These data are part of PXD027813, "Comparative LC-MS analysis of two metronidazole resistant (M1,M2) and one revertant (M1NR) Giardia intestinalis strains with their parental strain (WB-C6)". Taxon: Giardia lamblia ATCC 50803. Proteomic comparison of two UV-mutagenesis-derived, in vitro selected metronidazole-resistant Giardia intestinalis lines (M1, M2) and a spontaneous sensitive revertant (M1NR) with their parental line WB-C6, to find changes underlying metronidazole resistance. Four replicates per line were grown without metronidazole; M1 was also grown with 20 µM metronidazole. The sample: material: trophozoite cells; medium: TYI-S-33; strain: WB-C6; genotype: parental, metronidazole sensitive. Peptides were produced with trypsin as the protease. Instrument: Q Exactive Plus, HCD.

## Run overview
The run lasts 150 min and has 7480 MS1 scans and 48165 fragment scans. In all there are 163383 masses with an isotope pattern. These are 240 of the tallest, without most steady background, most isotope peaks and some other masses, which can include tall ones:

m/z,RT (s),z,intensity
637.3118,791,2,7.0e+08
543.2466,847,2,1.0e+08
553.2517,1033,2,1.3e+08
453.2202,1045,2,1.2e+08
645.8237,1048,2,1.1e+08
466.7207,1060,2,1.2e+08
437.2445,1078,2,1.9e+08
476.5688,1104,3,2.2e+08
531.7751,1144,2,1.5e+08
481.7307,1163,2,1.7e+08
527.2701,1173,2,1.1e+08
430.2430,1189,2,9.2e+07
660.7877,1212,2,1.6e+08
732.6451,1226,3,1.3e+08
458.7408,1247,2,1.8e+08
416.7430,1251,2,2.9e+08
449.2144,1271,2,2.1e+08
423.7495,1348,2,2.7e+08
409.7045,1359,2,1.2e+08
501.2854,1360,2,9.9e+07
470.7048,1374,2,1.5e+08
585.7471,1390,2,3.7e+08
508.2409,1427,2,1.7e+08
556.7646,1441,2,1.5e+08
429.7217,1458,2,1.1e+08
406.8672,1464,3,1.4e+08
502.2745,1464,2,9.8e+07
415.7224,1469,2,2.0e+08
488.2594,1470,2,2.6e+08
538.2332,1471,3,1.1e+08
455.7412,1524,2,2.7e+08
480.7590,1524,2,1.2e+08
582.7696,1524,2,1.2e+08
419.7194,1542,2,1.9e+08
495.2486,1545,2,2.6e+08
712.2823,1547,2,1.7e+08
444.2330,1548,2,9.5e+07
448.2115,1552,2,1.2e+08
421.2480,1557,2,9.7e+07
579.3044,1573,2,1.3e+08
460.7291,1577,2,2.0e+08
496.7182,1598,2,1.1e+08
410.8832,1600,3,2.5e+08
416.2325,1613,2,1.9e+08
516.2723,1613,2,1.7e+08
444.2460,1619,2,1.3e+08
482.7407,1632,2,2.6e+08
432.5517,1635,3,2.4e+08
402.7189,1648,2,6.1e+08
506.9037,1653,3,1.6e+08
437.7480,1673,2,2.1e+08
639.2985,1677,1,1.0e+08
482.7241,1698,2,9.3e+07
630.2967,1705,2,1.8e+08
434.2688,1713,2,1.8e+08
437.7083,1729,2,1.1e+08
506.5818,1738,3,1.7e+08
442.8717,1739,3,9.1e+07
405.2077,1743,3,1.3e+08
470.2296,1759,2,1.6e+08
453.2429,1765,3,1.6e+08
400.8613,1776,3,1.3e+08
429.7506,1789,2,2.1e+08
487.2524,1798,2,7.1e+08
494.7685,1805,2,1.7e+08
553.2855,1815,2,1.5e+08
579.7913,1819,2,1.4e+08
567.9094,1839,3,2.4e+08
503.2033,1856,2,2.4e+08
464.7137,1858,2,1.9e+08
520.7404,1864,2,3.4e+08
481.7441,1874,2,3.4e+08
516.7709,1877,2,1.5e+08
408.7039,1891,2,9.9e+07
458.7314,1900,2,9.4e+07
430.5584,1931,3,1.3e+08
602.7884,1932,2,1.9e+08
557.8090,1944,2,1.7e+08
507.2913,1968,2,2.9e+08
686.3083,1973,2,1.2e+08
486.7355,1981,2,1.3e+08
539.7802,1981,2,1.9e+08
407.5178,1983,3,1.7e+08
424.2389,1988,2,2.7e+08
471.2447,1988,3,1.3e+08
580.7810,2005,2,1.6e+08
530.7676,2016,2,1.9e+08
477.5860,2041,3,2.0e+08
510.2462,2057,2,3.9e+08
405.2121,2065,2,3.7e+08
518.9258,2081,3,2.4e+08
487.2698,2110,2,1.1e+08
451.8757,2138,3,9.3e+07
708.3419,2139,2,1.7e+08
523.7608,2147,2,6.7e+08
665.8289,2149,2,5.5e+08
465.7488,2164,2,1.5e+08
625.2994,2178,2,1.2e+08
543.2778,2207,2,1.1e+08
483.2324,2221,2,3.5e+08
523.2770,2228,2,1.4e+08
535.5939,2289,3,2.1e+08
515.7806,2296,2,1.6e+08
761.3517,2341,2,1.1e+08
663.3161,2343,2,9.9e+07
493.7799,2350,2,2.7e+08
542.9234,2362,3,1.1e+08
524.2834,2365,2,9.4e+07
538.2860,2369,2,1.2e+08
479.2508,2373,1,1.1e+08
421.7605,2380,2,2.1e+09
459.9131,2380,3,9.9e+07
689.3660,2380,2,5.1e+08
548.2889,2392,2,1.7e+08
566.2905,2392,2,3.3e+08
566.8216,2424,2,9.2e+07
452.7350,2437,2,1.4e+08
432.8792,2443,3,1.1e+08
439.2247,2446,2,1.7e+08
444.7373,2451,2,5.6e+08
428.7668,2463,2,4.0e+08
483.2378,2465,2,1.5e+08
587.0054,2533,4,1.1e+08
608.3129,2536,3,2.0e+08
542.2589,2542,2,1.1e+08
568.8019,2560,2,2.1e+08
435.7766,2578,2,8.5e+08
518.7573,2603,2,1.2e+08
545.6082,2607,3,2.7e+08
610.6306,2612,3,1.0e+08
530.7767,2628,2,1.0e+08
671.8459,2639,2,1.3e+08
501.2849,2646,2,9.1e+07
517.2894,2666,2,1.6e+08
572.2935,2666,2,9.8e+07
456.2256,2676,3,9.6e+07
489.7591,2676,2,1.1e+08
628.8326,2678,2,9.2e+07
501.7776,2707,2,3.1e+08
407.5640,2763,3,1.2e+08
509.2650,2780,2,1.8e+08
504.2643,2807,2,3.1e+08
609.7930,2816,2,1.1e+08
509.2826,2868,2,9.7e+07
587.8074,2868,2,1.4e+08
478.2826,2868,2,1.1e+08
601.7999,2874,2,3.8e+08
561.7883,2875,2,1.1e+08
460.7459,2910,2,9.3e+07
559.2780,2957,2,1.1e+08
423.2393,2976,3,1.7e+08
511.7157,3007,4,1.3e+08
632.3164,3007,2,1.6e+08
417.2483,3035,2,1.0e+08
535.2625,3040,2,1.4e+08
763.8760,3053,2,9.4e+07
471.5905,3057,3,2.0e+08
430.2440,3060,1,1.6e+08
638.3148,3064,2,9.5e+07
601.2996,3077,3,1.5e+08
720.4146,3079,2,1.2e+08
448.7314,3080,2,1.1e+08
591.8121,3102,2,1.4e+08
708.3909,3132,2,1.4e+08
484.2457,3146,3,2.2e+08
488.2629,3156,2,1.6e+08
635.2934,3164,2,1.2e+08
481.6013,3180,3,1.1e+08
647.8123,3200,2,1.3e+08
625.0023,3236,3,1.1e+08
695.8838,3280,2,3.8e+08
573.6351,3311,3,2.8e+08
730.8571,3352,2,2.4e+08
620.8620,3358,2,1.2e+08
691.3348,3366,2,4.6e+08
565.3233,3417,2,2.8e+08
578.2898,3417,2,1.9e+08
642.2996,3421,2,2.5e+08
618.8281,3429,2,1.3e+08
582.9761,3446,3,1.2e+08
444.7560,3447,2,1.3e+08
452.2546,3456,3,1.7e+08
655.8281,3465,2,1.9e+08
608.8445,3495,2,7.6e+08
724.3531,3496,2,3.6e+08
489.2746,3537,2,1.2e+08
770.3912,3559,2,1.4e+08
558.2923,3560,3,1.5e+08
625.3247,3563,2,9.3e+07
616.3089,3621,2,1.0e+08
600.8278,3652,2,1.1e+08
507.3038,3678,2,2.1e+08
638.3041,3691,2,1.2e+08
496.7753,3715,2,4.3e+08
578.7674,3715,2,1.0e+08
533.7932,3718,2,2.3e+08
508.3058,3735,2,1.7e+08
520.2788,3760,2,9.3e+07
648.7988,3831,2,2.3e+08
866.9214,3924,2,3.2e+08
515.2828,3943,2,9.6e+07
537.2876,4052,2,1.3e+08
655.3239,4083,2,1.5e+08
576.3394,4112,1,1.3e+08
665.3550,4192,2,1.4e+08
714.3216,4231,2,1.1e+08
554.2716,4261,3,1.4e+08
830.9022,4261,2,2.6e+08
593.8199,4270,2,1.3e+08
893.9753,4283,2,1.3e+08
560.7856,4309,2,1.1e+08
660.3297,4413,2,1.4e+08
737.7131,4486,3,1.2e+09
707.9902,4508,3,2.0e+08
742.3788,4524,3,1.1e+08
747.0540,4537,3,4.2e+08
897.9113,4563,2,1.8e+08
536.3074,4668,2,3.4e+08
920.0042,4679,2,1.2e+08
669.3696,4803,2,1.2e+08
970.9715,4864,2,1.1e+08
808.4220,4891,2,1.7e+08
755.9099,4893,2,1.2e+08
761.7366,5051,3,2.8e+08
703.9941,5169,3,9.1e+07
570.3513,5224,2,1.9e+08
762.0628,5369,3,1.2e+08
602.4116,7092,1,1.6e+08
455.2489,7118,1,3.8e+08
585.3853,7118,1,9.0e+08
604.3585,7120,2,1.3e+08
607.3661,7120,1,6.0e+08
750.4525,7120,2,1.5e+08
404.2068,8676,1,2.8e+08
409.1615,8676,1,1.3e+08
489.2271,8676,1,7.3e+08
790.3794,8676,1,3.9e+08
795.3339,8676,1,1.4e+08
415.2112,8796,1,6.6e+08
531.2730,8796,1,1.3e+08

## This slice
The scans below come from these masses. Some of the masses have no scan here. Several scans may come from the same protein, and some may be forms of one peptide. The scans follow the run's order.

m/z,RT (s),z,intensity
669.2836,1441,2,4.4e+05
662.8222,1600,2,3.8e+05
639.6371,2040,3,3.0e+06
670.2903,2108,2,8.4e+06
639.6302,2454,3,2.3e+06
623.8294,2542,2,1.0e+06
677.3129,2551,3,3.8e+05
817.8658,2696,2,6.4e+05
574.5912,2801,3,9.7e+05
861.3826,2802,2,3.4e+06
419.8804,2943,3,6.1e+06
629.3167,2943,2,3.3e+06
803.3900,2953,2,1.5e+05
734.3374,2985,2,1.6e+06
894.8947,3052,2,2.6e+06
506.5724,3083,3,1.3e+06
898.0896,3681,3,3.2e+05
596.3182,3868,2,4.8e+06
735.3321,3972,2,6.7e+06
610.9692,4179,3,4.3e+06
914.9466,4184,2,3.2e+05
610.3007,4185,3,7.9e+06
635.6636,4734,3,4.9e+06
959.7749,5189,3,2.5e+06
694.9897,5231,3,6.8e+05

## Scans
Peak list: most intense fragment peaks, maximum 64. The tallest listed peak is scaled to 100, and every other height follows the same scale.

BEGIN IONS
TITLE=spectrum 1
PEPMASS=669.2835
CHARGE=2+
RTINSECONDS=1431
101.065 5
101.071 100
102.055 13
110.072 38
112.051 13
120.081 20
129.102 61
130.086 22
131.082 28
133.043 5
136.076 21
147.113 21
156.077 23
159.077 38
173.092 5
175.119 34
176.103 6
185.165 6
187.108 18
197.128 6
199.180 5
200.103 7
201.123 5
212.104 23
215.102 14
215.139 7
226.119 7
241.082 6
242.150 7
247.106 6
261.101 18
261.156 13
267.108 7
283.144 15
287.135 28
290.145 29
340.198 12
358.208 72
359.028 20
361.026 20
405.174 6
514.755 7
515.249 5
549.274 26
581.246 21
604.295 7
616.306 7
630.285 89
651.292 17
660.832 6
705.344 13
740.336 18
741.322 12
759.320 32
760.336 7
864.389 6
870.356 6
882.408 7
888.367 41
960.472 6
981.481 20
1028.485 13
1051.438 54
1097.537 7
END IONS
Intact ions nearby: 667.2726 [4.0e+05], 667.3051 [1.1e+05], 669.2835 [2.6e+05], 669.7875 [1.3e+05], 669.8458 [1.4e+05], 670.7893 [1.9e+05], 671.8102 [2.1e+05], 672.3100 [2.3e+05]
What it could be:
1. SAQYEEPQDDR (0.99)
Source protein: Uncharacterized protein (GL50803_005167, D3KHB0)
Assignments: y1 175.12, y2 290.15, y3 405.17, y5 630.29, y6 759.32, y7 888.37, y8 1051.44, b2 159.08, b3 287.14, y6-H2O 741.32, y7-H2O 870.36, y9-H2O²⁺ 581.25, a2 131.08, Imm-Q 101.07, Imm-E 102.06, Imm-Y 136.08

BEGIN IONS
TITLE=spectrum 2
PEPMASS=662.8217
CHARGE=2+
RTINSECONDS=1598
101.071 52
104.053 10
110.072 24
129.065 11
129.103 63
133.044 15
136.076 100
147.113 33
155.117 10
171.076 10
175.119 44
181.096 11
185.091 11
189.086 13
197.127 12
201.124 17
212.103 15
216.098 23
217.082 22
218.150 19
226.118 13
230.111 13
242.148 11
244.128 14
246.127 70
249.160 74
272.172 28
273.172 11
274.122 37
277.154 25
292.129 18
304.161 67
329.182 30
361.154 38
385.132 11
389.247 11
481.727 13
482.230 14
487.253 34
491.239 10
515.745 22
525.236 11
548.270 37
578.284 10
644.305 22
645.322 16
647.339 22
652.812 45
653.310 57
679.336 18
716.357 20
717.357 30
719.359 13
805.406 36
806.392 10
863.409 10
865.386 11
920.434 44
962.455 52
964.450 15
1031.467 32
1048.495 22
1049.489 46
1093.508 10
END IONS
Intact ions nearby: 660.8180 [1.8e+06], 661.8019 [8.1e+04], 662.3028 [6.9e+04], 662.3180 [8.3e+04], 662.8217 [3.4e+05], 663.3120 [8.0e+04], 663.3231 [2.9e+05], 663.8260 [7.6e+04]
What it could be:
1. IYQDGTVGGTDAK (0.99)
Source protein: Dynein heavy chain, cytoplasmic (GL50803_0037985, A0A644F001)
Assignments: y1 147.11, y2 218.15, y5 491.24, y6 548.27, y7 647.34, y9 805.41, y10 920.43, y11 1048.50, b2 277.15, y1-H2O 129.10, y2-NH3 201.12, y11-NH3 1031.47, y11-H2O²⁺ 515.75, a2 249.16, internal-GGT 216.10, Imm-Q 101.07, Imm-Y 136.08

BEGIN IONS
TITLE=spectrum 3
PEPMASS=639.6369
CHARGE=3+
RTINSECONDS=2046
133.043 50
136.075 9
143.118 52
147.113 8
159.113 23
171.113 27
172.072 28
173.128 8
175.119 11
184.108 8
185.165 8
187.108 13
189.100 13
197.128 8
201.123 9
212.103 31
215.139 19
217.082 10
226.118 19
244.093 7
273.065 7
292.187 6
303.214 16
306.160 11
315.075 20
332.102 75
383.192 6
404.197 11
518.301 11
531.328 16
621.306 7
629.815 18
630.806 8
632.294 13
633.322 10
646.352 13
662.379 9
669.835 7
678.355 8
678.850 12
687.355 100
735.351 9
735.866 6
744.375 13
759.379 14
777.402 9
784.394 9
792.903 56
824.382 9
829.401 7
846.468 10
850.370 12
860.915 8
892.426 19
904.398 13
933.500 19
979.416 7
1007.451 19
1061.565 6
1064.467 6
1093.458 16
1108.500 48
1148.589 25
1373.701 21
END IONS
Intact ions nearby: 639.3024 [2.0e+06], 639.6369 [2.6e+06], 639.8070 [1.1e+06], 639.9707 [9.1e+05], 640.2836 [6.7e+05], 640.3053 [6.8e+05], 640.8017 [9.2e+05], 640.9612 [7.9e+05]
What it could be:
1. NGC[Carbamidomethyl]PNPQSQSSIDLDRK at M+1 (0.99)
Source protein: Uncharacterized protein (GL50803_0010808, A8BAZ8)
Assignments: y1 147.11, y2 303.21, y4 531.33, y5 646.35, y7 846.47, y8 933.50, y9 1061.57, y10 1148.59, y12 1373.70, y12²⁺ 687.36, y13²⁺ 744.38, y14²⁺ 792.90, b2 172.07, b3 332.10, y12-H2O²⁺ 678.36, y13-NH3²⁺ 735.87, y14-NH3²⁺ 784.39, y16-H2O²⁺ 892.43, b3-NH3 315.08, internal-SI-CO 173.13, internal-PN-CO 184.11, internal-SI 201.12, internal-PN 212.10, internal-PQ 226.12, Imm-C(cam) 133.04, y12-H2O²⁺ M+1 678.85

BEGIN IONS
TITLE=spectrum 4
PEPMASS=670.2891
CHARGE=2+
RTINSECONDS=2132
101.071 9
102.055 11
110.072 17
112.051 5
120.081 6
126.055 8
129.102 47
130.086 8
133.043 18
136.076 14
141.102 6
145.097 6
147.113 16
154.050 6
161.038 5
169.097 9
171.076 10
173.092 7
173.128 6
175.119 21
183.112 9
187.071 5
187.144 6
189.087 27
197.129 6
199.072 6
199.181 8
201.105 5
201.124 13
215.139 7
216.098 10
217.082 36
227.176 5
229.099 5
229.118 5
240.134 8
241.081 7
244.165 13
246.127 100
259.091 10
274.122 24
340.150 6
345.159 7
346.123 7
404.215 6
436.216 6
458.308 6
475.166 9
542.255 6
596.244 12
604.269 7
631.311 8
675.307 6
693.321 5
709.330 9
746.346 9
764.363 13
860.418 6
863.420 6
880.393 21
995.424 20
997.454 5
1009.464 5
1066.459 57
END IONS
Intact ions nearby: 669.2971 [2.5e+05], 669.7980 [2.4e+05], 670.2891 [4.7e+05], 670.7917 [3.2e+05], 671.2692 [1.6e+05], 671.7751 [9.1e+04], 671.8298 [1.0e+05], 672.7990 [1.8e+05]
What it could be:
1. C[Carbamidomethyl]IADGNLC[Carbamidomethyl]SSSR (0.99)
Source protein: Uncharacterized protein (GL50803_0010808, A8BAZ8)
Assignments: y1 175.12, y4 436.22, y5 596.24, y6 709.33, y8 880.39, y9 995.42, y10 1066.46, b2 274.12, b3 345.16, a1 133.04, a2 246.13

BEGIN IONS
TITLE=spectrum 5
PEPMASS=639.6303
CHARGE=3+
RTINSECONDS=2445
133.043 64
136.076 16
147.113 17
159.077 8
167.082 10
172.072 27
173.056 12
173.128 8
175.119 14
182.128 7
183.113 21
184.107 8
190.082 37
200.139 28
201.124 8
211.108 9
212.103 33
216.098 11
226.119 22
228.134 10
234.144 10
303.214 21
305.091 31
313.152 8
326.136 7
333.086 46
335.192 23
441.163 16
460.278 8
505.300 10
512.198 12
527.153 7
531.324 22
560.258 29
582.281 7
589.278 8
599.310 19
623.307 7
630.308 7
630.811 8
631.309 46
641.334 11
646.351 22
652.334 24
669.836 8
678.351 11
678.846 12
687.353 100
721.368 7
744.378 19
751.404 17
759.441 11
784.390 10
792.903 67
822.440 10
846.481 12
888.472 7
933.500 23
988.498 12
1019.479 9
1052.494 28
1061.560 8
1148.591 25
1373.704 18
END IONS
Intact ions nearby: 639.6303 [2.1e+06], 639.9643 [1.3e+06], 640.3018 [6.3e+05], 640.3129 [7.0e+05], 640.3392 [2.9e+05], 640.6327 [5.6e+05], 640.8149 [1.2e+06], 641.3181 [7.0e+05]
What it could be:
1. N[Deamidated]GC[Carbamidomethyl]PNPQSQSSIDLDRK (0.95)
Source protein: Uncharacterized protein (GL50803_0010808, A8BAZ8)
Assignments: y1 147.11, y2 303.21, y4 531.32, y5 646.35, y6 759.44, y8 933.50, y9 1061.56, y10 1148.59, y12 1373.70, y12²⁺ 687.35, y13²⁺ 744.38, y14²⁺ 792.90, y15³⁺ 582.28, b2 173.06, b3 333.09, y12-H2O²⁺ 678.35, y12-NH3²⁺ 678.85, y14-NH3²⁺ 784.39, b5-NH3 527.15, a3 305.09, internal-SI-CO 173.13, internal-SI-H2O 183.11, internal-PN-CO 184.11, internal-SI 201.12, internal-PN 212.10, internal-QS 216.10, internal-PQ 226.12, internal-PQS 313.15, Imm-C(cam) 133.04

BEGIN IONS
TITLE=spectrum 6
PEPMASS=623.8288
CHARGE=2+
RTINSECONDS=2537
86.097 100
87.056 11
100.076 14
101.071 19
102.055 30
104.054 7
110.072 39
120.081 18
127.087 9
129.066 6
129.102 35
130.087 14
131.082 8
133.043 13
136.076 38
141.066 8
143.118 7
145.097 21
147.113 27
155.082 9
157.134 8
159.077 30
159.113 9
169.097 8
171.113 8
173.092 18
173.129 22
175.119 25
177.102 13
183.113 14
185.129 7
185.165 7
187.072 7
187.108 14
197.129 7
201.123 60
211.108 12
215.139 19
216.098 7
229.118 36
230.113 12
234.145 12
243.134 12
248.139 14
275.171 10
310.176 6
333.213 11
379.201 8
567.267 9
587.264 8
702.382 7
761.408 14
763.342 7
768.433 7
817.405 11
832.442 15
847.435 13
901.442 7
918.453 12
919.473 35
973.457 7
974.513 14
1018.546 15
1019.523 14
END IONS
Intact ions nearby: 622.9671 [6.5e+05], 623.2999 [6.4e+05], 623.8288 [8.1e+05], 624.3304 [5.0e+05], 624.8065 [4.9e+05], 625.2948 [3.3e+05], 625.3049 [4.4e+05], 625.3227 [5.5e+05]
What it could be:
1. EVVSAEEAVVSK (0.99)
Source protein: Dynein heavy chain, cytoplasmic (GL50803_0037985, A0A644F001)
Assignments: y1 147.11, y2 234.15, y3 333.21, y7 761.41, y8 832.44, y9 919.47, y10 1018.55, b2 229.12, y1-H2O 129.10, y1-NH3 130.09, b2-H2O 211.11, b3-H2O 310.18, a1 102.06, a2 201.12

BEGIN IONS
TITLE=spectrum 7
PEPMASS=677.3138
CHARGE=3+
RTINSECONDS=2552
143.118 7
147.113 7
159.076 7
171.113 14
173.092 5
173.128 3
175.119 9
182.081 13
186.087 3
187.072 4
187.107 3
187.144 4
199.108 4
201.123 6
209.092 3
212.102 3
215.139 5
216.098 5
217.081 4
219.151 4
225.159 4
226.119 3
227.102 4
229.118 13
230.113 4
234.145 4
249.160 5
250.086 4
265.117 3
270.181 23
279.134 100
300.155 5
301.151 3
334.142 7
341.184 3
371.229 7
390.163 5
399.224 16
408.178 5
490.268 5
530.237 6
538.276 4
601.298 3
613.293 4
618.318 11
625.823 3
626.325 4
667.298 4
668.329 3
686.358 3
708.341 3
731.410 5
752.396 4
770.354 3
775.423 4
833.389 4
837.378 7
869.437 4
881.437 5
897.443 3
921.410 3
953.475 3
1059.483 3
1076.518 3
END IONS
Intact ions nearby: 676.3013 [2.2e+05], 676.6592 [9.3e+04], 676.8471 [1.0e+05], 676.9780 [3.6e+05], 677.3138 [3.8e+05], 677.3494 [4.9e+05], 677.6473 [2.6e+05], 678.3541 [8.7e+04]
What it could be:
1. DANGGAHSDSVDATIQSAANK at M+1 (0.75)
Source protein: Uncharacterized protein (GL50803_005167, D3KHB0), if the peptide is right
Assignments: y1 147.11, y5 490.27, y6 618.32, y7 731.41, b2 187.07, y6-NH3 601.30, y6-NH3²⁺ 301.15, a2 159.08

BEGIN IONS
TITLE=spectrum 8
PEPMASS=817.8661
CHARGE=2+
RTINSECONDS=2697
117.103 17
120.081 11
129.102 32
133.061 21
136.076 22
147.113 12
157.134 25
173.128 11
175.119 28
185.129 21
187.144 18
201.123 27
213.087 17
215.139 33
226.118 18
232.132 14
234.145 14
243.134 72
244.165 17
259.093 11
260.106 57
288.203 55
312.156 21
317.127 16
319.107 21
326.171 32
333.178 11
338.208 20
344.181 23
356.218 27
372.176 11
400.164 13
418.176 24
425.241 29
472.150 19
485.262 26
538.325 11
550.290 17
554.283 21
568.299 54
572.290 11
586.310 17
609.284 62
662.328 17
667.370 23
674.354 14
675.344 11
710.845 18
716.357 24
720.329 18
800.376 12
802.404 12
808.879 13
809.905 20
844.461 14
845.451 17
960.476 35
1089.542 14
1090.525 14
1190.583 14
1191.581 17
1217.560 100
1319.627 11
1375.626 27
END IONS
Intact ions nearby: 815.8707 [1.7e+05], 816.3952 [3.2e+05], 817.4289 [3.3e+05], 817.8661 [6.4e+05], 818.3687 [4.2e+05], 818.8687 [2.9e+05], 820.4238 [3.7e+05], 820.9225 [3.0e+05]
What it could be:
1. VC[Carbamidomethyl]GTPC[Carbamidomethyl]GTQGVDDLR (0.99)
Source protein: Uncharacterized protein (GL50803_0010808, A8BAZ8)
Assignments: y1 175.12, y2 288.20, y6 674.35, y7 802.40, y9 960.48, y11 1217.56, y11²⁺ 609.28, y13 1375.63, b2 260.11, b3 317.13, b4 418.18, b4-H2O 400.16, internal-C[Carbamidomethyl]GT 319.11

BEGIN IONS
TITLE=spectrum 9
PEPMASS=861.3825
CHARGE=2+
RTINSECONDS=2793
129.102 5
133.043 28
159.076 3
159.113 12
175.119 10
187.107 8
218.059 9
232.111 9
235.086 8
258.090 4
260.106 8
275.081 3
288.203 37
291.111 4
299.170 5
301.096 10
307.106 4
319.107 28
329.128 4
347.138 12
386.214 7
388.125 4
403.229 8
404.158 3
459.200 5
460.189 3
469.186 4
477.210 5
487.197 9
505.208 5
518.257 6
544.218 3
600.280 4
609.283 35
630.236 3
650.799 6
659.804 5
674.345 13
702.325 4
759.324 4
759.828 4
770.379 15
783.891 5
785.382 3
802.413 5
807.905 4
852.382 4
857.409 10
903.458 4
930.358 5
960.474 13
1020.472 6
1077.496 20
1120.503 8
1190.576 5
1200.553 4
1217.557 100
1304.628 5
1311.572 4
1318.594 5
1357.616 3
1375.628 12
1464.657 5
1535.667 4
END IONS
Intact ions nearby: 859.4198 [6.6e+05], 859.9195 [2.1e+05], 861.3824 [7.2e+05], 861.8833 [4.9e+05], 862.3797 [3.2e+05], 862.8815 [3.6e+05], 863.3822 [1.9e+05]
Compared with scan 8, this peptide measures about 87.03 Da heavier. The peaks in common include that scan's y1, y2, y6, y7, y9, y11, y11²⁺ and y13. Moved by the same mass: that scan's b2 to 347.14 (b3 here), b3 to 404.16 (b4 here), b4 to 505.21 (b5 here).
What it could be:
1. SVC[Carbamidomethyl]GTPC[Carbamidomethyl]GTQGVDDLR (0.99)
Source protein: Uncharacterized protein (GL50803_0010808, A8BAZ8)
Assignments: y1 175.12, y2 288.20, y3 403.23, y4 518.26, y6 674.35, y7 802.41, y8 903.46, y9 960.47, y10 1120.50, y11 1217.56, y11²⁺ 609.28, y12 1318.59, y12²⁺ 659.80, y13 1375.63, y14 1535.67, b2 187.11, b3 347.14, b4 404.16, b5 505.21, y7-NH3 785.38, y11-H2O²⁺ 600.28, y12-H2O²⁺ 650.80, y13-H2O 1357.62, y14-H2O²⁺ 759.32, b3-H2O 329.13, b5-H2O 487.20, a2 159.11, a5 477.21, p-H2O²⁺ 852.38, internal-GT 159.08, internal-C[Carbamidomethyl]G 218.06, internal-VC[Carbamidomethyl]-CO 232.11, internal-PC[Carbamidomethyl] 258.09, internal-VC[Carbamidomethyl] 260.11, internal-C[Carbamidomethyl]GT-H2O 301.10, internal-C[Carbamidomethyl]GT 319.11, internal-PC[Carbamidomethyl]GTQ 544.22, Imm-C(cam) 133.04, y14-H2O²⁺ M+1 759.83

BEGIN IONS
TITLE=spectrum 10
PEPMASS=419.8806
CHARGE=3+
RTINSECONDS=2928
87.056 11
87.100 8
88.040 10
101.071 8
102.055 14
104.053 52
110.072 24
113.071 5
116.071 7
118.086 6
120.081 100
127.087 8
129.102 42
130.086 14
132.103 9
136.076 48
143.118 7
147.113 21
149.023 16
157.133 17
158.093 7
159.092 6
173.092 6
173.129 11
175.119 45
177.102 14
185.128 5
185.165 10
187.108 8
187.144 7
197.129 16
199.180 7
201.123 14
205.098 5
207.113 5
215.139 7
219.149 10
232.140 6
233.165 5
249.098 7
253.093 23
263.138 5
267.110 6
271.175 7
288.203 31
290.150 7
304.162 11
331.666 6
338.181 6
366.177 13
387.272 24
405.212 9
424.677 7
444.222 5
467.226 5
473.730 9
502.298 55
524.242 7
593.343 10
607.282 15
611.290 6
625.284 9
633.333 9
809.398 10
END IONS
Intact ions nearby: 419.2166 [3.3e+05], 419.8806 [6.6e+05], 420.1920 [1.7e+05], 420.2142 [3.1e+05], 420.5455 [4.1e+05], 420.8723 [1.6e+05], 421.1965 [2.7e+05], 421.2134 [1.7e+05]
What it could be:
1. DHLTGTMDVIR (0.99)
Source protein: Uncharacterized protein (GL50803_0010808, A8BAZ8)
Assignments: y1 175.12, y2 288.20, y3 387.27, y4 502.30, y5 633.33, b2 253.09, b3 366.18, b4 467.23, b5 524.24, y1-NH3 158.09, y2-NH3 271.18, b6-H2O 607.28, a1 88.04, a3 338.18, Imm-M 104.05, Imm-H 110.07

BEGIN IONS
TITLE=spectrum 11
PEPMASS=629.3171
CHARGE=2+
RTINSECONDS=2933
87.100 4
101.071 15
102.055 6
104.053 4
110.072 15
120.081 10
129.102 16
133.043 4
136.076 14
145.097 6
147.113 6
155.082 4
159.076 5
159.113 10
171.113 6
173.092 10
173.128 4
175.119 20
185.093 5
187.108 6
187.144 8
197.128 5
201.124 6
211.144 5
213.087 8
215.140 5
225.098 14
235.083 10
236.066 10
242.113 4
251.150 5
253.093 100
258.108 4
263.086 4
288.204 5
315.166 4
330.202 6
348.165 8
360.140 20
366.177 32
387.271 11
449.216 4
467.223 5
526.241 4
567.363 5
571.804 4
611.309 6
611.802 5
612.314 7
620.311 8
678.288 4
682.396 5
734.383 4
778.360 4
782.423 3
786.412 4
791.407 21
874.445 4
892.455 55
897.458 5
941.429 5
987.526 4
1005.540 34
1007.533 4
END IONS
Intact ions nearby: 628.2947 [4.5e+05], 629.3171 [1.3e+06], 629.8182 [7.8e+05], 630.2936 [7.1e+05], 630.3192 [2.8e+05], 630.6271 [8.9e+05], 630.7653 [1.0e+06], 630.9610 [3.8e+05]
The same neutral mass as scan 10, at another charge and at about the same time. Recurring here: scan 10's b2, b3, b4, y1, y2 and y3.
What it could be:
1. DHLTGTMDVIR (0.99)
Source protein: Uncharacterized protein (GL50803_0010808, A8BAZ8)
Assignments: y1 175.12, y2 288.20, y3 387.27, y6 734.38, y7 791.41, y8 892.46, y9 1005.54, y10²⁺ 571.80, b2 253.09, b3 366.18, b4 467.22, y8-H2O 874.45, y9-H2O 987.53, b2-H2O 235.08, b3-H2O 348.17, b4-H2O 449.22, a2 225.10, p-H2O²⁺ 620.31, internal-TG 159.08, internal-LT-CO 187.14, internal-LT-H2O 197.13, internal-LT 215.14, internal-HL 251.15, Imm-M 104.05, Imm-H 110.07

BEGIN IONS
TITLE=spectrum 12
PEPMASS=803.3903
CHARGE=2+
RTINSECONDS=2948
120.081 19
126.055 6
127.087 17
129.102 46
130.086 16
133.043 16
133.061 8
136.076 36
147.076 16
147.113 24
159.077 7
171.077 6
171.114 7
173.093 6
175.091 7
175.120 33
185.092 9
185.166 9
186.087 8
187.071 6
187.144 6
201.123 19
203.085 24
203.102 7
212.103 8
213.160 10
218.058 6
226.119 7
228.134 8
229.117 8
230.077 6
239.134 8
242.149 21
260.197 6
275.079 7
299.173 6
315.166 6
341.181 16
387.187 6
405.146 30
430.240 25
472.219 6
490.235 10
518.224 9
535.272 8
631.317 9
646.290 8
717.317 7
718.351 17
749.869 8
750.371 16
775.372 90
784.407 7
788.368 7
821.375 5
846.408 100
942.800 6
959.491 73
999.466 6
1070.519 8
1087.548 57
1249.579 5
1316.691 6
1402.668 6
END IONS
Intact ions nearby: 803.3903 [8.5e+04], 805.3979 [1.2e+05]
What it could be:
1. AMSDIQLAGSSNPSAR at M+1 (0.99)
Source protein: Dynein heavy chain, cytoplasmic (GL50803_0037985, A0A644F001)
Assignments: y1 175.12, y4 430.24, y6 631.32, y7 718.35, y8 775.37, y9 846.41, y10 959.49, y11 1087.55, b2 203.09, b4 405.15, b5 518.22, b6 646.29, y11-NH3 1070.52, y11-H2O²⁺ 535.27, a2 175.09, a5 490.24, internal-SA 159.08, internal-PS 185.09, internal-DI-CO 201.12, internal-NP 212.10, internal-DI 229.12, internal-IQ 242.15

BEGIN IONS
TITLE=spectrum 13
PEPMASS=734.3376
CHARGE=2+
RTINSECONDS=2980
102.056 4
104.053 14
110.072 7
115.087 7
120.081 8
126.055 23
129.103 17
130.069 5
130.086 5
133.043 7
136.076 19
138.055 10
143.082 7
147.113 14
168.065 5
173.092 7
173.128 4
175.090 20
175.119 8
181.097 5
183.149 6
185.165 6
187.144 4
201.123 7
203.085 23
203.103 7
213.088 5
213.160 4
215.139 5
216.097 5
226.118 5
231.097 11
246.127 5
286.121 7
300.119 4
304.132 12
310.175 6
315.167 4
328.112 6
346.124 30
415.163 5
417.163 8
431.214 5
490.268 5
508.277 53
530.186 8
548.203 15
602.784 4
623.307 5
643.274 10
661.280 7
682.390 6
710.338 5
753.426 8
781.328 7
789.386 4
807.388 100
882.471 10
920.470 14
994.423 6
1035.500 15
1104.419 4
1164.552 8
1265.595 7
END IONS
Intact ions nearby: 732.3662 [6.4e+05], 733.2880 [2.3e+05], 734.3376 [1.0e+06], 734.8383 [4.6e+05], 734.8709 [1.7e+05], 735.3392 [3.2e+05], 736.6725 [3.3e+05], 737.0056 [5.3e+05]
What it could be:
1. MATEDIPSDPTYK (0.99)
Source protein: Uncharacterized protein (GL50803_0086680, A8BEZ3)
Assignments: y1 147.11, y2 310.18, y4 508.28, y5 623.31, y6 710.34, y7 807.39, y8 920.47, y9 1035.50, y10 1164.55, y11 1265.60, b2 203.09, b3 304.13, b5 548.20, b6 661.28, y1-H2O 129.10, y1-NH3 130.09, y4-H2O 490.27, y7-H2O 789.39, b3-H2O 286.12, b4-H2O 415.16, b5-H2O 530.19, b6-H2O 643.27, a2 175.09, internal-AT 173.09, internal-TE-CO 203.10, internal-DP 213.09, internal-TE 231.10, internal-PSD 300.12, internal-TED-H2O 328.11, internal-TED 346.12, internal-ATED 417.16, Imm-E 102.06, Imm-M 104.05, Imm-Y 136.08

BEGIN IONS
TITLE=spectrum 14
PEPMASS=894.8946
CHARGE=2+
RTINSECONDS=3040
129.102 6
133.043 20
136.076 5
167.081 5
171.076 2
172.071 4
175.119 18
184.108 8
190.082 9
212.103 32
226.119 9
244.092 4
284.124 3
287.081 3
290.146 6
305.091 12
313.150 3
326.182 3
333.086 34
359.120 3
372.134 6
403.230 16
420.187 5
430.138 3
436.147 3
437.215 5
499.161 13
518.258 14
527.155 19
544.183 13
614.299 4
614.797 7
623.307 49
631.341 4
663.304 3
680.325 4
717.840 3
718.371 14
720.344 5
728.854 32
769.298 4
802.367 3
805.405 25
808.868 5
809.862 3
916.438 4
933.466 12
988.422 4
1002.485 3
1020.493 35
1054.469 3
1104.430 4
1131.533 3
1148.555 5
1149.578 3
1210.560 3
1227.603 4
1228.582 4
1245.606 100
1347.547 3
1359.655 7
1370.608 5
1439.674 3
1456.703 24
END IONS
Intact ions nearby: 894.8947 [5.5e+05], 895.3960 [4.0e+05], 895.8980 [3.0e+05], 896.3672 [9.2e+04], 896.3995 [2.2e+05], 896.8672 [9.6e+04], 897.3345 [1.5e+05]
Compared with scan 5, the neutral mass is about 128.09 Da lighter. Recurring here: scan 5's b3. Moved by the same mass: scan 5's y2 to 175.12 (y1 here), y4 to 403.23 (y3 here), y5 to 518.26 (y4 here), y6 to 631.34 (y5 here), y8 to 805.41 (y7 here).
What it could be:
1. N[Deamidated]GC[Carbamidomethyl]PNPQSQSSIDLDR (0.98)
Source protein: Uncharacterized protein (GL50803_0010808, A8BAZ8)
Assignments: y1 175.12, y2 290.15, y3 403.23, y4 518.26, y5 631.34, y6 718.37, y7 805.41, y8 933.47, y9 1020.49, y10 1148.56, y11 1245.61, y11²⁺ 623.31, y12 1359.66, y12²⁺ 680.33, y13 1456.70, y13²⁺ 728.85, y14²⁺ 808.87, b3 333.09, b4 430.14, b5 544.18, b7 769.30, y8-NH3 916.44, y9-H2O 1002.49, y10-NH3 1131.53, y11-H2O 1227.60, y11-NH3 1228.58, y11-H2O²⁺ 614.30, y11-NH3²⁺ 614.80, y13-NH3 1439.67, y13-NH3²⁺ 720.34, b5-NH3 527.16, a3 305.09, internal-PN-CO 184.11, internal-PN 212.10, internal-PQ 226.12, internal-PQS 313.15, internal-C[Carbamidomethyl]PN 372.13, internal-PNPQ 437.22, Imm-C(cam) 133.04

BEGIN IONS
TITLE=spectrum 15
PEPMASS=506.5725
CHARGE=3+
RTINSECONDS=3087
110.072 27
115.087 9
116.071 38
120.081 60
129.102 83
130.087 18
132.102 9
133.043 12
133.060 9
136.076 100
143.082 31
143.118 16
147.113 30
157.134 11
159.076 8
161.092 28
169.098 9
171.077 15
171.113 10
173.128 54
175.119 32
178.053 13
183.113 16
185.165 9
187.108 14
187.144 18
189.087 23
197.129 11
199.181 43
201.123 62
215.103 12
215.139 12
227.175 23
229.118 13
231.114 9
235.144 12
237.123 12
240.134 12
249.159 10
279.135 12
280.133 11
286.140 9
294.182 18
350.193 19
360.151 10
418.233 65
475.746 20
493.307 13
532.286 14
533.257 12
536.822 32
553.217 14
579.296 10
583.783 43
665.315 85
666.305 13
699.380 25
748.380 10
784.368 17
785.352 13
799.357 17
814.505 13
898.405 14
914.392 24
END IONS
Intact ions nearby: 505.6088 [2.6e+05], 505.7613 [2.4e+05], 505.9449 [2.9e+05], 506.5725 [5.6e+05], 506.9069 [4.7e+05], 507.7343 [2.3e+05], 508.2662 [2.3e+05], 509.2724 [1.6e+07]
What it could be:
1. STYTDDFRPYPR (0.99)
Source protein: Uncharacterized protein (GL50803_0010808, A8BAZ8)
Assignments: y1 175.12, y4 532.29, y6²⁺ 418.23, y7²⁺ 475.75, y8²⁺ 533.26, y9²⁺ 583.78, y10²⁺ 665.32, b2 189.09, b2-H2O 171.08, a2 161.09, Imm-F 120.08, Imm-Y 136.08

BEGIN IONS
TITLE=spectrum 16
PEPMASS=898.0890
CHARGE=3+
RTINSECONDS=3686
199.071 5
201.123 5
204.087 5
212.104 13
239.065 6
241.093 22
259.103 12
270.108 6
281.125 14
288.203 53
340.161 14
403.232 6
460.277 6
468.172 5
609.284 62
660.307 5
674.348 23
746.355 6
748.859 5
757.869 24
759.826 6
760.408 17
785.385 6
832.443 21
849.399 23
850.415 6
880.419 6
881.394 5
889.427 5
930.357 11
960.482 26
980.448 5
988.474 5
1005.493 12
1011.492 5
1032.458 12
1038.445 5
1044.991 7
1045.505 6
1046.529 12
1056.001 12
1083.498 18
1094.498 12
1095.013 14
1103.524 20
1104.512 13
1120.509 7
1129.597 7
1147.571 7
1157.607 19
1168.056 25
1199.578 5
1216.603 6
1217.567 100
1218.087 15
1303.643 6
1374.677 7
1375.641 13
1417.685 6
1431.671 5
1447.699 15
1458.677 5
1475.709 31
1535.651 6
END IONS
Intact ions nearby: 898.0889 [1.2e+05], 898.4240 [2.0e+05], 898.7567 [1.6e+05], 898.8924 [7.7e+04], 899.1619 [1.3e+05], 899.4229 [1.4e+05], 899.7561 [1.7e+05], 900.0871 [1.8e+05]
Relative to scan 9, the neutral mass is about 970.49 Da heavier. The peaks in common include that scan's y3, y6, y9, y10, y11, y11²⁺, y13 and y14. Shifted by that mass: that scan's b2 to 1157.61 (b11 here), b4 to 1374.68 (b13 here), b5 to 1475.71 (b14 here).
What it could be:
1. NGSVFVRPNSVC[Carbamidomethyl]GTPC[Carbamidomethyl]GTQGVDDLR (0.99)
Source protein: Uncharacterized protein (GL50803_0010808, A8BAZ8)
Assignments: y2 288.20, y3 403.23, y6 674.35, y9 960.48, y10 1120.51, y11 1217.57, y11²⁺ 609.28, y13 1375.64, y14 1535.65, y19²⁺ 1044.99, y20²⁺ 1094.50, y21²⁺ 1168.06, b3 259.10, b7 760.41, b11 1157.61, b13 1374.68, b14 1475.71, y7-NH3 785.39, y14-NH3²⁺ 759.83, b3-H2O 241.09, b4-H2O 340.16, b14-NH3 1458.68, internal-PN 212.10

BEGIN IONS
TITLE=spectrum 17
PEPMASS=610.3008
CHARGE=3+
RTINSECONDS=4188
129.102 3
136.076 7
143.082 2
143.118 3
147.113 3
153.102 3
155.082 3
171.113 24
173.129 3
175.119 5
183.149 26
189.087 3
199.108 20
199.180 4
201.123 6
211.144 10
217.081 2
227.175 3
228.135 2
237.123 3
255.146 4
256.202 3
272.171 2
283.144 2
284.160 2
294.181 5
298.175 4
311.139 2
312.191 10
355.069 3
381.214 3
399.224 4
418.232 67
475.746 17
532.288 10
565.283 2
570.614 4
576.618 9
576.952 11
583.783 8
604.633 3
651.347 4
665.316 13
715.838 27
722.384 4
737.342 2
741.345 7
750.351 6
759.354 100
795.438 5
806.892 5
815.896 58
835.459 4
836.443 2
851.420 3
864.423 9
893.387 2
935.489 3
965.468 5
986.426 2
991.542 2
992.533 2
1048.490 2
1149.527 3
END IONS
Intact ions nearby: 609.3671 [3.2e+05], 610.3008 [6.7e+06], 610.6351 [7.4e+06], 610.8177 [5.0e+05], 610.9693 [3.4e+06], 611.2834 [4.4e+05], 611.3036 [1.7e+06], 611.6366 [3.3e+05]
Against scan 15, the neutral mass is about 311.18 Da heavier. Recurring here: scan 15's y1, y4, y6²⁺, y7²⁺, y9²⁺ and y10²⁺.
What it could be:
1. TPLSTYTDDFRPYPR (0.99)
Source protein: Uncharacterized protein (GL50803_0010808, A8BAZ8)
Assignments: y1 175.12, y2 272.17, y4 532.29, y6 835.46, y6²⁺ 418.23, y7²⁺ 475.75, y9²⁺ 583.78, y10²⁺ 665.32, y11²⁺ 715.84, y12²⁺ 759.35, y13²⁺ 815.90, y14²⁺ 864.42, y14³⁺ 576.62, b2 199.11, b3 312.19, b4 399.22, y2-NH3 255.15, y8-NH3 1048.49, y9-NH3 1149.53, y12-H2O²⁺ 750.35, y13-H2O²⁺ 806.89, b3-H2O 294.18, b4-H2O 381.21, a2 171.11, internal-LS-CO 173.13, internal-PL-CO 183.15, internal-ST 189.09, internal-LS 201.12, internal-PL 211.14, internal-TD 217.08, internal-PLS 298.18, Imm-Y 136.08, y14³⁺ M+1 576.95

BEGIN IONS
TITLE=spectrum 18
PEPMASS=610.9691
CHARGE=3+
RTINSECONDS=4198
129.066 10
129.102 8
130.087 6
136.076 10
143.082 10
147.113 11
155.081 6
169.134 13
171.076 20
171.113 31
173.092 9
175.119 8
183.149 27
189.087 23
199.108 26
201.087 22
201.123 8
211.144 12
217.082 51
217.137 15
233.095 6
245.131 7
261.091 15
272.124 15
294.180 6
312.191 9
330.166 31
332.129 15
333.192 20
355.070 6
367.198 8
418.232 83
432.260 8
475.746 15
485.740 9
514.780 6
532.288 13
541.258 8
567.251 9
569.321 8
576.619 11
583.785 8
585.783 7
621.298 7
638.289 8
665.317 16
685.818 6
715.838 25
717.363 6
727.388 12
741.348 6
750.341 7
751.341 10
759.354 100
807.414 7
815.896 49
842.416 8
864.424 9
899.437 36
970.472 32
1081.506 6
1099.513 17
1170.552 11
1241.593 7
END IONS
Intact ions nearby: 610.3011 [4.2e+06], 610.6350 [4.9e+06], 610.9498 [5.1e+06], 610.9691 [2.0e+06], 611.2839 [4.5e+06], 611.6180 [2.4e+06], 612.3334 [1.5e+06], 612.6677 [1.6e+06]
What it could be:
1. TPLSTYTDDFRPYPR at M+2 (0.99)
Source protein: Uncharacterized protein (GL50803_0010808, A8BAZ8)
Assignments: y1 175.12, y4 532.29, y6²⁺ 418.23, y7²⁺ 475.75, y9²⁺ 583.79, y10²⁺ 665.32, y11²⁺ 715.84, y12²⁺ 759.35, y13²⁺ 815.90, y14²⁺ 864.42, y14³⁺ 576.62, b2 199.11, b3 312.19, b3-H2O 294.18, a2 171.11, internal-ST-H2O 171.08, internal-PL-CO 183.15, internal-ST 189.09, internal-LS 201.12, internal-PL 211.14, internal-TD 217.08, Imm-Y 136.08

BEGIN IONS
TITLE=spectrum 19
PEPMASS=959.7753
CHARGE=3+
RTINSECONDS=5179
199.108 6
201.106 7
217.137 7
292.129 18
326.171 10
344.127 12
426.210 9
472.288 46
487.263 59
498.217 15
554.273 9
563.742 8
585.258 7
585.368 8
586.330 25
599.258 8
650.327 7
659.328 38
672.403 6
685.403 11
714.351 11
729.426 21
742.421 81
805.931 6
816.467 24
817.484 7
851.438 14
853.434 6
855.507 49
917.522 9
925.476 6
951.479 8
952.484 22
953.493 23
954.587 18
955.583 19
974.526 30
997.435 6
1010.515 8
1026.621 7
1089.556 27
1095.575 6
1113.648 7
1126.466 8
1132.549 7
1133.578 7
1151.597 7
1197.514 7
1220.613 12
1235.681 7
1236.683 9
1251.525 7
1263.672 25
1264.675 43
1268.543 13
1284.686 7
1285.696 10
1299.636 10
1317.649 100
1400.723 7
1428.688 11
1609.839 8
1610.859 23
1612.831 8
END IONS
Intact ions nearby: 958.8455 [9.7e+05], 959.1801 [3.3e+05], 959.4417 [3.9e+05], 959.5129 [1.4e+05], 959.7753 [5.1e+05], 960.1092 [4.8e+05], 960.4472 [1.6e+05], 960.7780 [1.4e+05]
What it could be:
1. MIGDNTTTYEAAYQPMDGTSGSLPSLR at M+1 (0.99)
Source protein: Uncharacterized protein (GL50803_0010808, A8BAZ8)
Assignments: y4 472.29, y5 585.37, y6 672.40, y7 729.43, y8 816.47, y9 917.52, y10 974.53, y11 1089.56, y12 1220.61, y13 1317.65, y13²⁺ 659.33, b9 997.44, b10 1126.47, b11 1197.51, b12 1268.54, y13-H2O 1299.64, y13-H2O²⁺ 650.33, y14-NH3 1428.69, y14-H2O²⁺ 714.35, b12-NH3 1251.53, a2 217.14, internal-PMD 344.13

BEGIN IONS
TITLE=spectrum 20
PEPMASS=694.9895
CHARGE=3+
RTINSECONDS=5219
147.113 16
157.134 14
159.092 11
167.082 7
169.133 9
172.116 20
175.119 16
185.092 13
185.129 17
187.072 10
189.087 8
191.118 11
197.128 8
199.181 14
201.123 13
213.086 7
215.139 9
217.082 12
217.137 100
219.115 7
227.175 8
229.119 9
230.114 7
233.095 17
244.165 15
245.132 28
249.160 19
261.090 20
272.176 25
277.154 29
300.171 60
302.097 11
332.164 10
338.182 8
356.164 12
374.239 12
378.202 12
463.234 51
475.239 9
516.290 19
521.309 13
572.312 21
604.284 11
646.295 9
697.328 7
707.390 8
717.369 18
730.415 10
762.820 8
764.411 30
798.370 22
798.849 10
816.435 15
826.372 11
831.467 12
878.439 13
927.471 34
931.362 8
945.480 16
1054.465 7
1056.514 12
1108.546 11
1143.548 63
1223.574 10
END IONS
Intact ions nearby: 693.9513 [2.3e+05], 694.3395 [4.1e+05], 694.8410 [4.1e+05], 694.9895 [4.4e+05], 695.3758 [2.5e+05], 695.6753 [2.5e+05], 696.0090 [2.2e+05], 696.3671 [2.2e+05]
What it could be:
1. EMLLADDADYEVLEHYR at M+1 (0.99)
Source protein: Uncharacterized protein (GL50803_0086680, A8BEZ3)
Assignments: y1 175.12, y2 338.18, y3 475.24, y4 604.28, y5 717.37, y6 816.44, y7 945.48, y8 1108.55, y9 1223.57, b2 261.09, y7-H2O 927.47, b3-H2O 356.16, a2 233.10

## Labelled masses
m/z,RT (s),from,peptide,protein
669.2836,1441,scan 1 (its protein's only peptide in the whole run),SAQYEEPQDDR,Uncharacterized protein (D3KHB0) (rests on one peptide)
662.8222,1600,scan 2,IYQDGTVGGTDAK,"Dynein heavy chain, cytoplasmic (A0A644F001)"
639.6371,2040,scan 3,NGC[Carbamidomethyl]PNPQSQSSIDLDRK at M+1,Uncharacterized protein (A8BAZ8)
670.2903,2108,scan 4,C[Carbamidomethyl]IADGNLC[Carbamidomethyl]SSSR,Uncharacterized protein (A8BAZ8)
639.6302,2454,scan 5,N[Deamidated]GC[Carbamidomethyl]PNPQSQSSIDLDRK,Uncharacterized protein (A8BAZ8)
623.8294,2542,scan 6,EVVSAEEAVVSK,"Dynein heavy chain, cytoplasmic (A0A644F001)"
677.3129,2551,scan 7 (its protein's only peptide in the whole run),DANGGAHSDSVDATIQSAANK at M+1 (uncertain),"Uncharacterized protein (D3KHB0), if the peptide is right (rests on one peptide)"
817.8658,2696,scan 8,VC[Carbamidomethyl]GTPC[Carbamidomethyl]GTQGVDDLR,Uncharacterized protein (A8BAZ8)
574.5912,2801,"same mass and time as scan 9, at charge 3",SVC[Carbamidomethyl]GTPC[Carbamidomethyl]GTQGVDDLR,Uncharacterized protein (A8BAZ8)
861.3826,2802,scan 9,SVC[Carbamidomethyl]GTPC[Carbamidomethyl]GTQGVDDLR,Uncharacterized protein (A8BAZ8)
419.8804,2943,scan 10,DHLTGTMDVIR,Uncharacterized protein (A8BAZ8)
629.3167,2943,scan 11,DHLTGTMDVIR,Uncharacterized protein (A8BAZ8)
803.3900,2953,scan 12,AMSDIQLAGSSNPSAR at M+1,"Dynein heavy chain, cytoplasmic (A0A644F001)"
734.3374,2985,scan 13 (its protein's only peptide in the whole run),MATEDIPSDPTYK,Uncharacterized protein (A8BEZ3) (rests on one peptide)
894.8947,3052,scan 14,N[Deamidated]GC[Carbamidomethyl]PNPQSQSSIDLDR,Uncharacterized protein (A8BAZ8)
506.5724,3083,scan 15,STYTDDFRPYPR,Uncharacterized protein (A8BAZ8)
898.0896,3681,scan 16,NGSVFVRPNSVC[Carbamidomethyl]GTPC[Carbamidomethyl]GTQGVDDLR,Uncharacterized protein (A8BAZ8)
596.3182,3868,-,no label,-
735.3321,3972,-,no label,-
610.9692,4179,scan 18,TPLSTYTDDFRPYPR at M+2,Uncharacterized protein (A8BAZ8)
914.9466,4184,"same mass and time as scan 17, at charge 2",TPLSTYTDDFRPYPR,Uncharacterized protein (A8BAZ8)
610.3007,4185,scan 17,TPLSTYTDDFRPYPR,Uncharacterized protein (A8BAZ8)
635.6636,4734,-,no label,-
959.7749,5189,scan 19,MIGDNTTTYEAAYQPMDGTSGSLPSLR at M+1,Uncharacterized protein (A8BAZ8)
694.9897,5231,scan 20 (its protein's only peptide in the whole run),EMLLADDADYEVLEHYR at M+1,Uncharacterized protein (A8BEZ3) (rests on one peptide)

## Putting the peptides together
- Scans 2, 6 and 12: 3 peptides of Dynein heavy chain, cytoplasmic (GL50803_0037985, A0A644F001). These scans cover residues 104-116, 3149-3164 and 4167-4178 of its 5631 residues.
- Scans 3, 4, 5, 8, 9, 10, 11, 14, 15, 16, 17, 18 and 19: 10 peptides of Uncharacterized protein (GL50803_0010808, A8BAZ8). These scans cover residues 12-22, 24-48, 60-74, 99-125 and 149-177 of its 228 residues.
- Scans 13 and 20: 2 peptides of Uncharacterized protein (GL50803_0086680, A8BEZ3). These scans cover residues 364-380 and 537-549 of its 988 residues.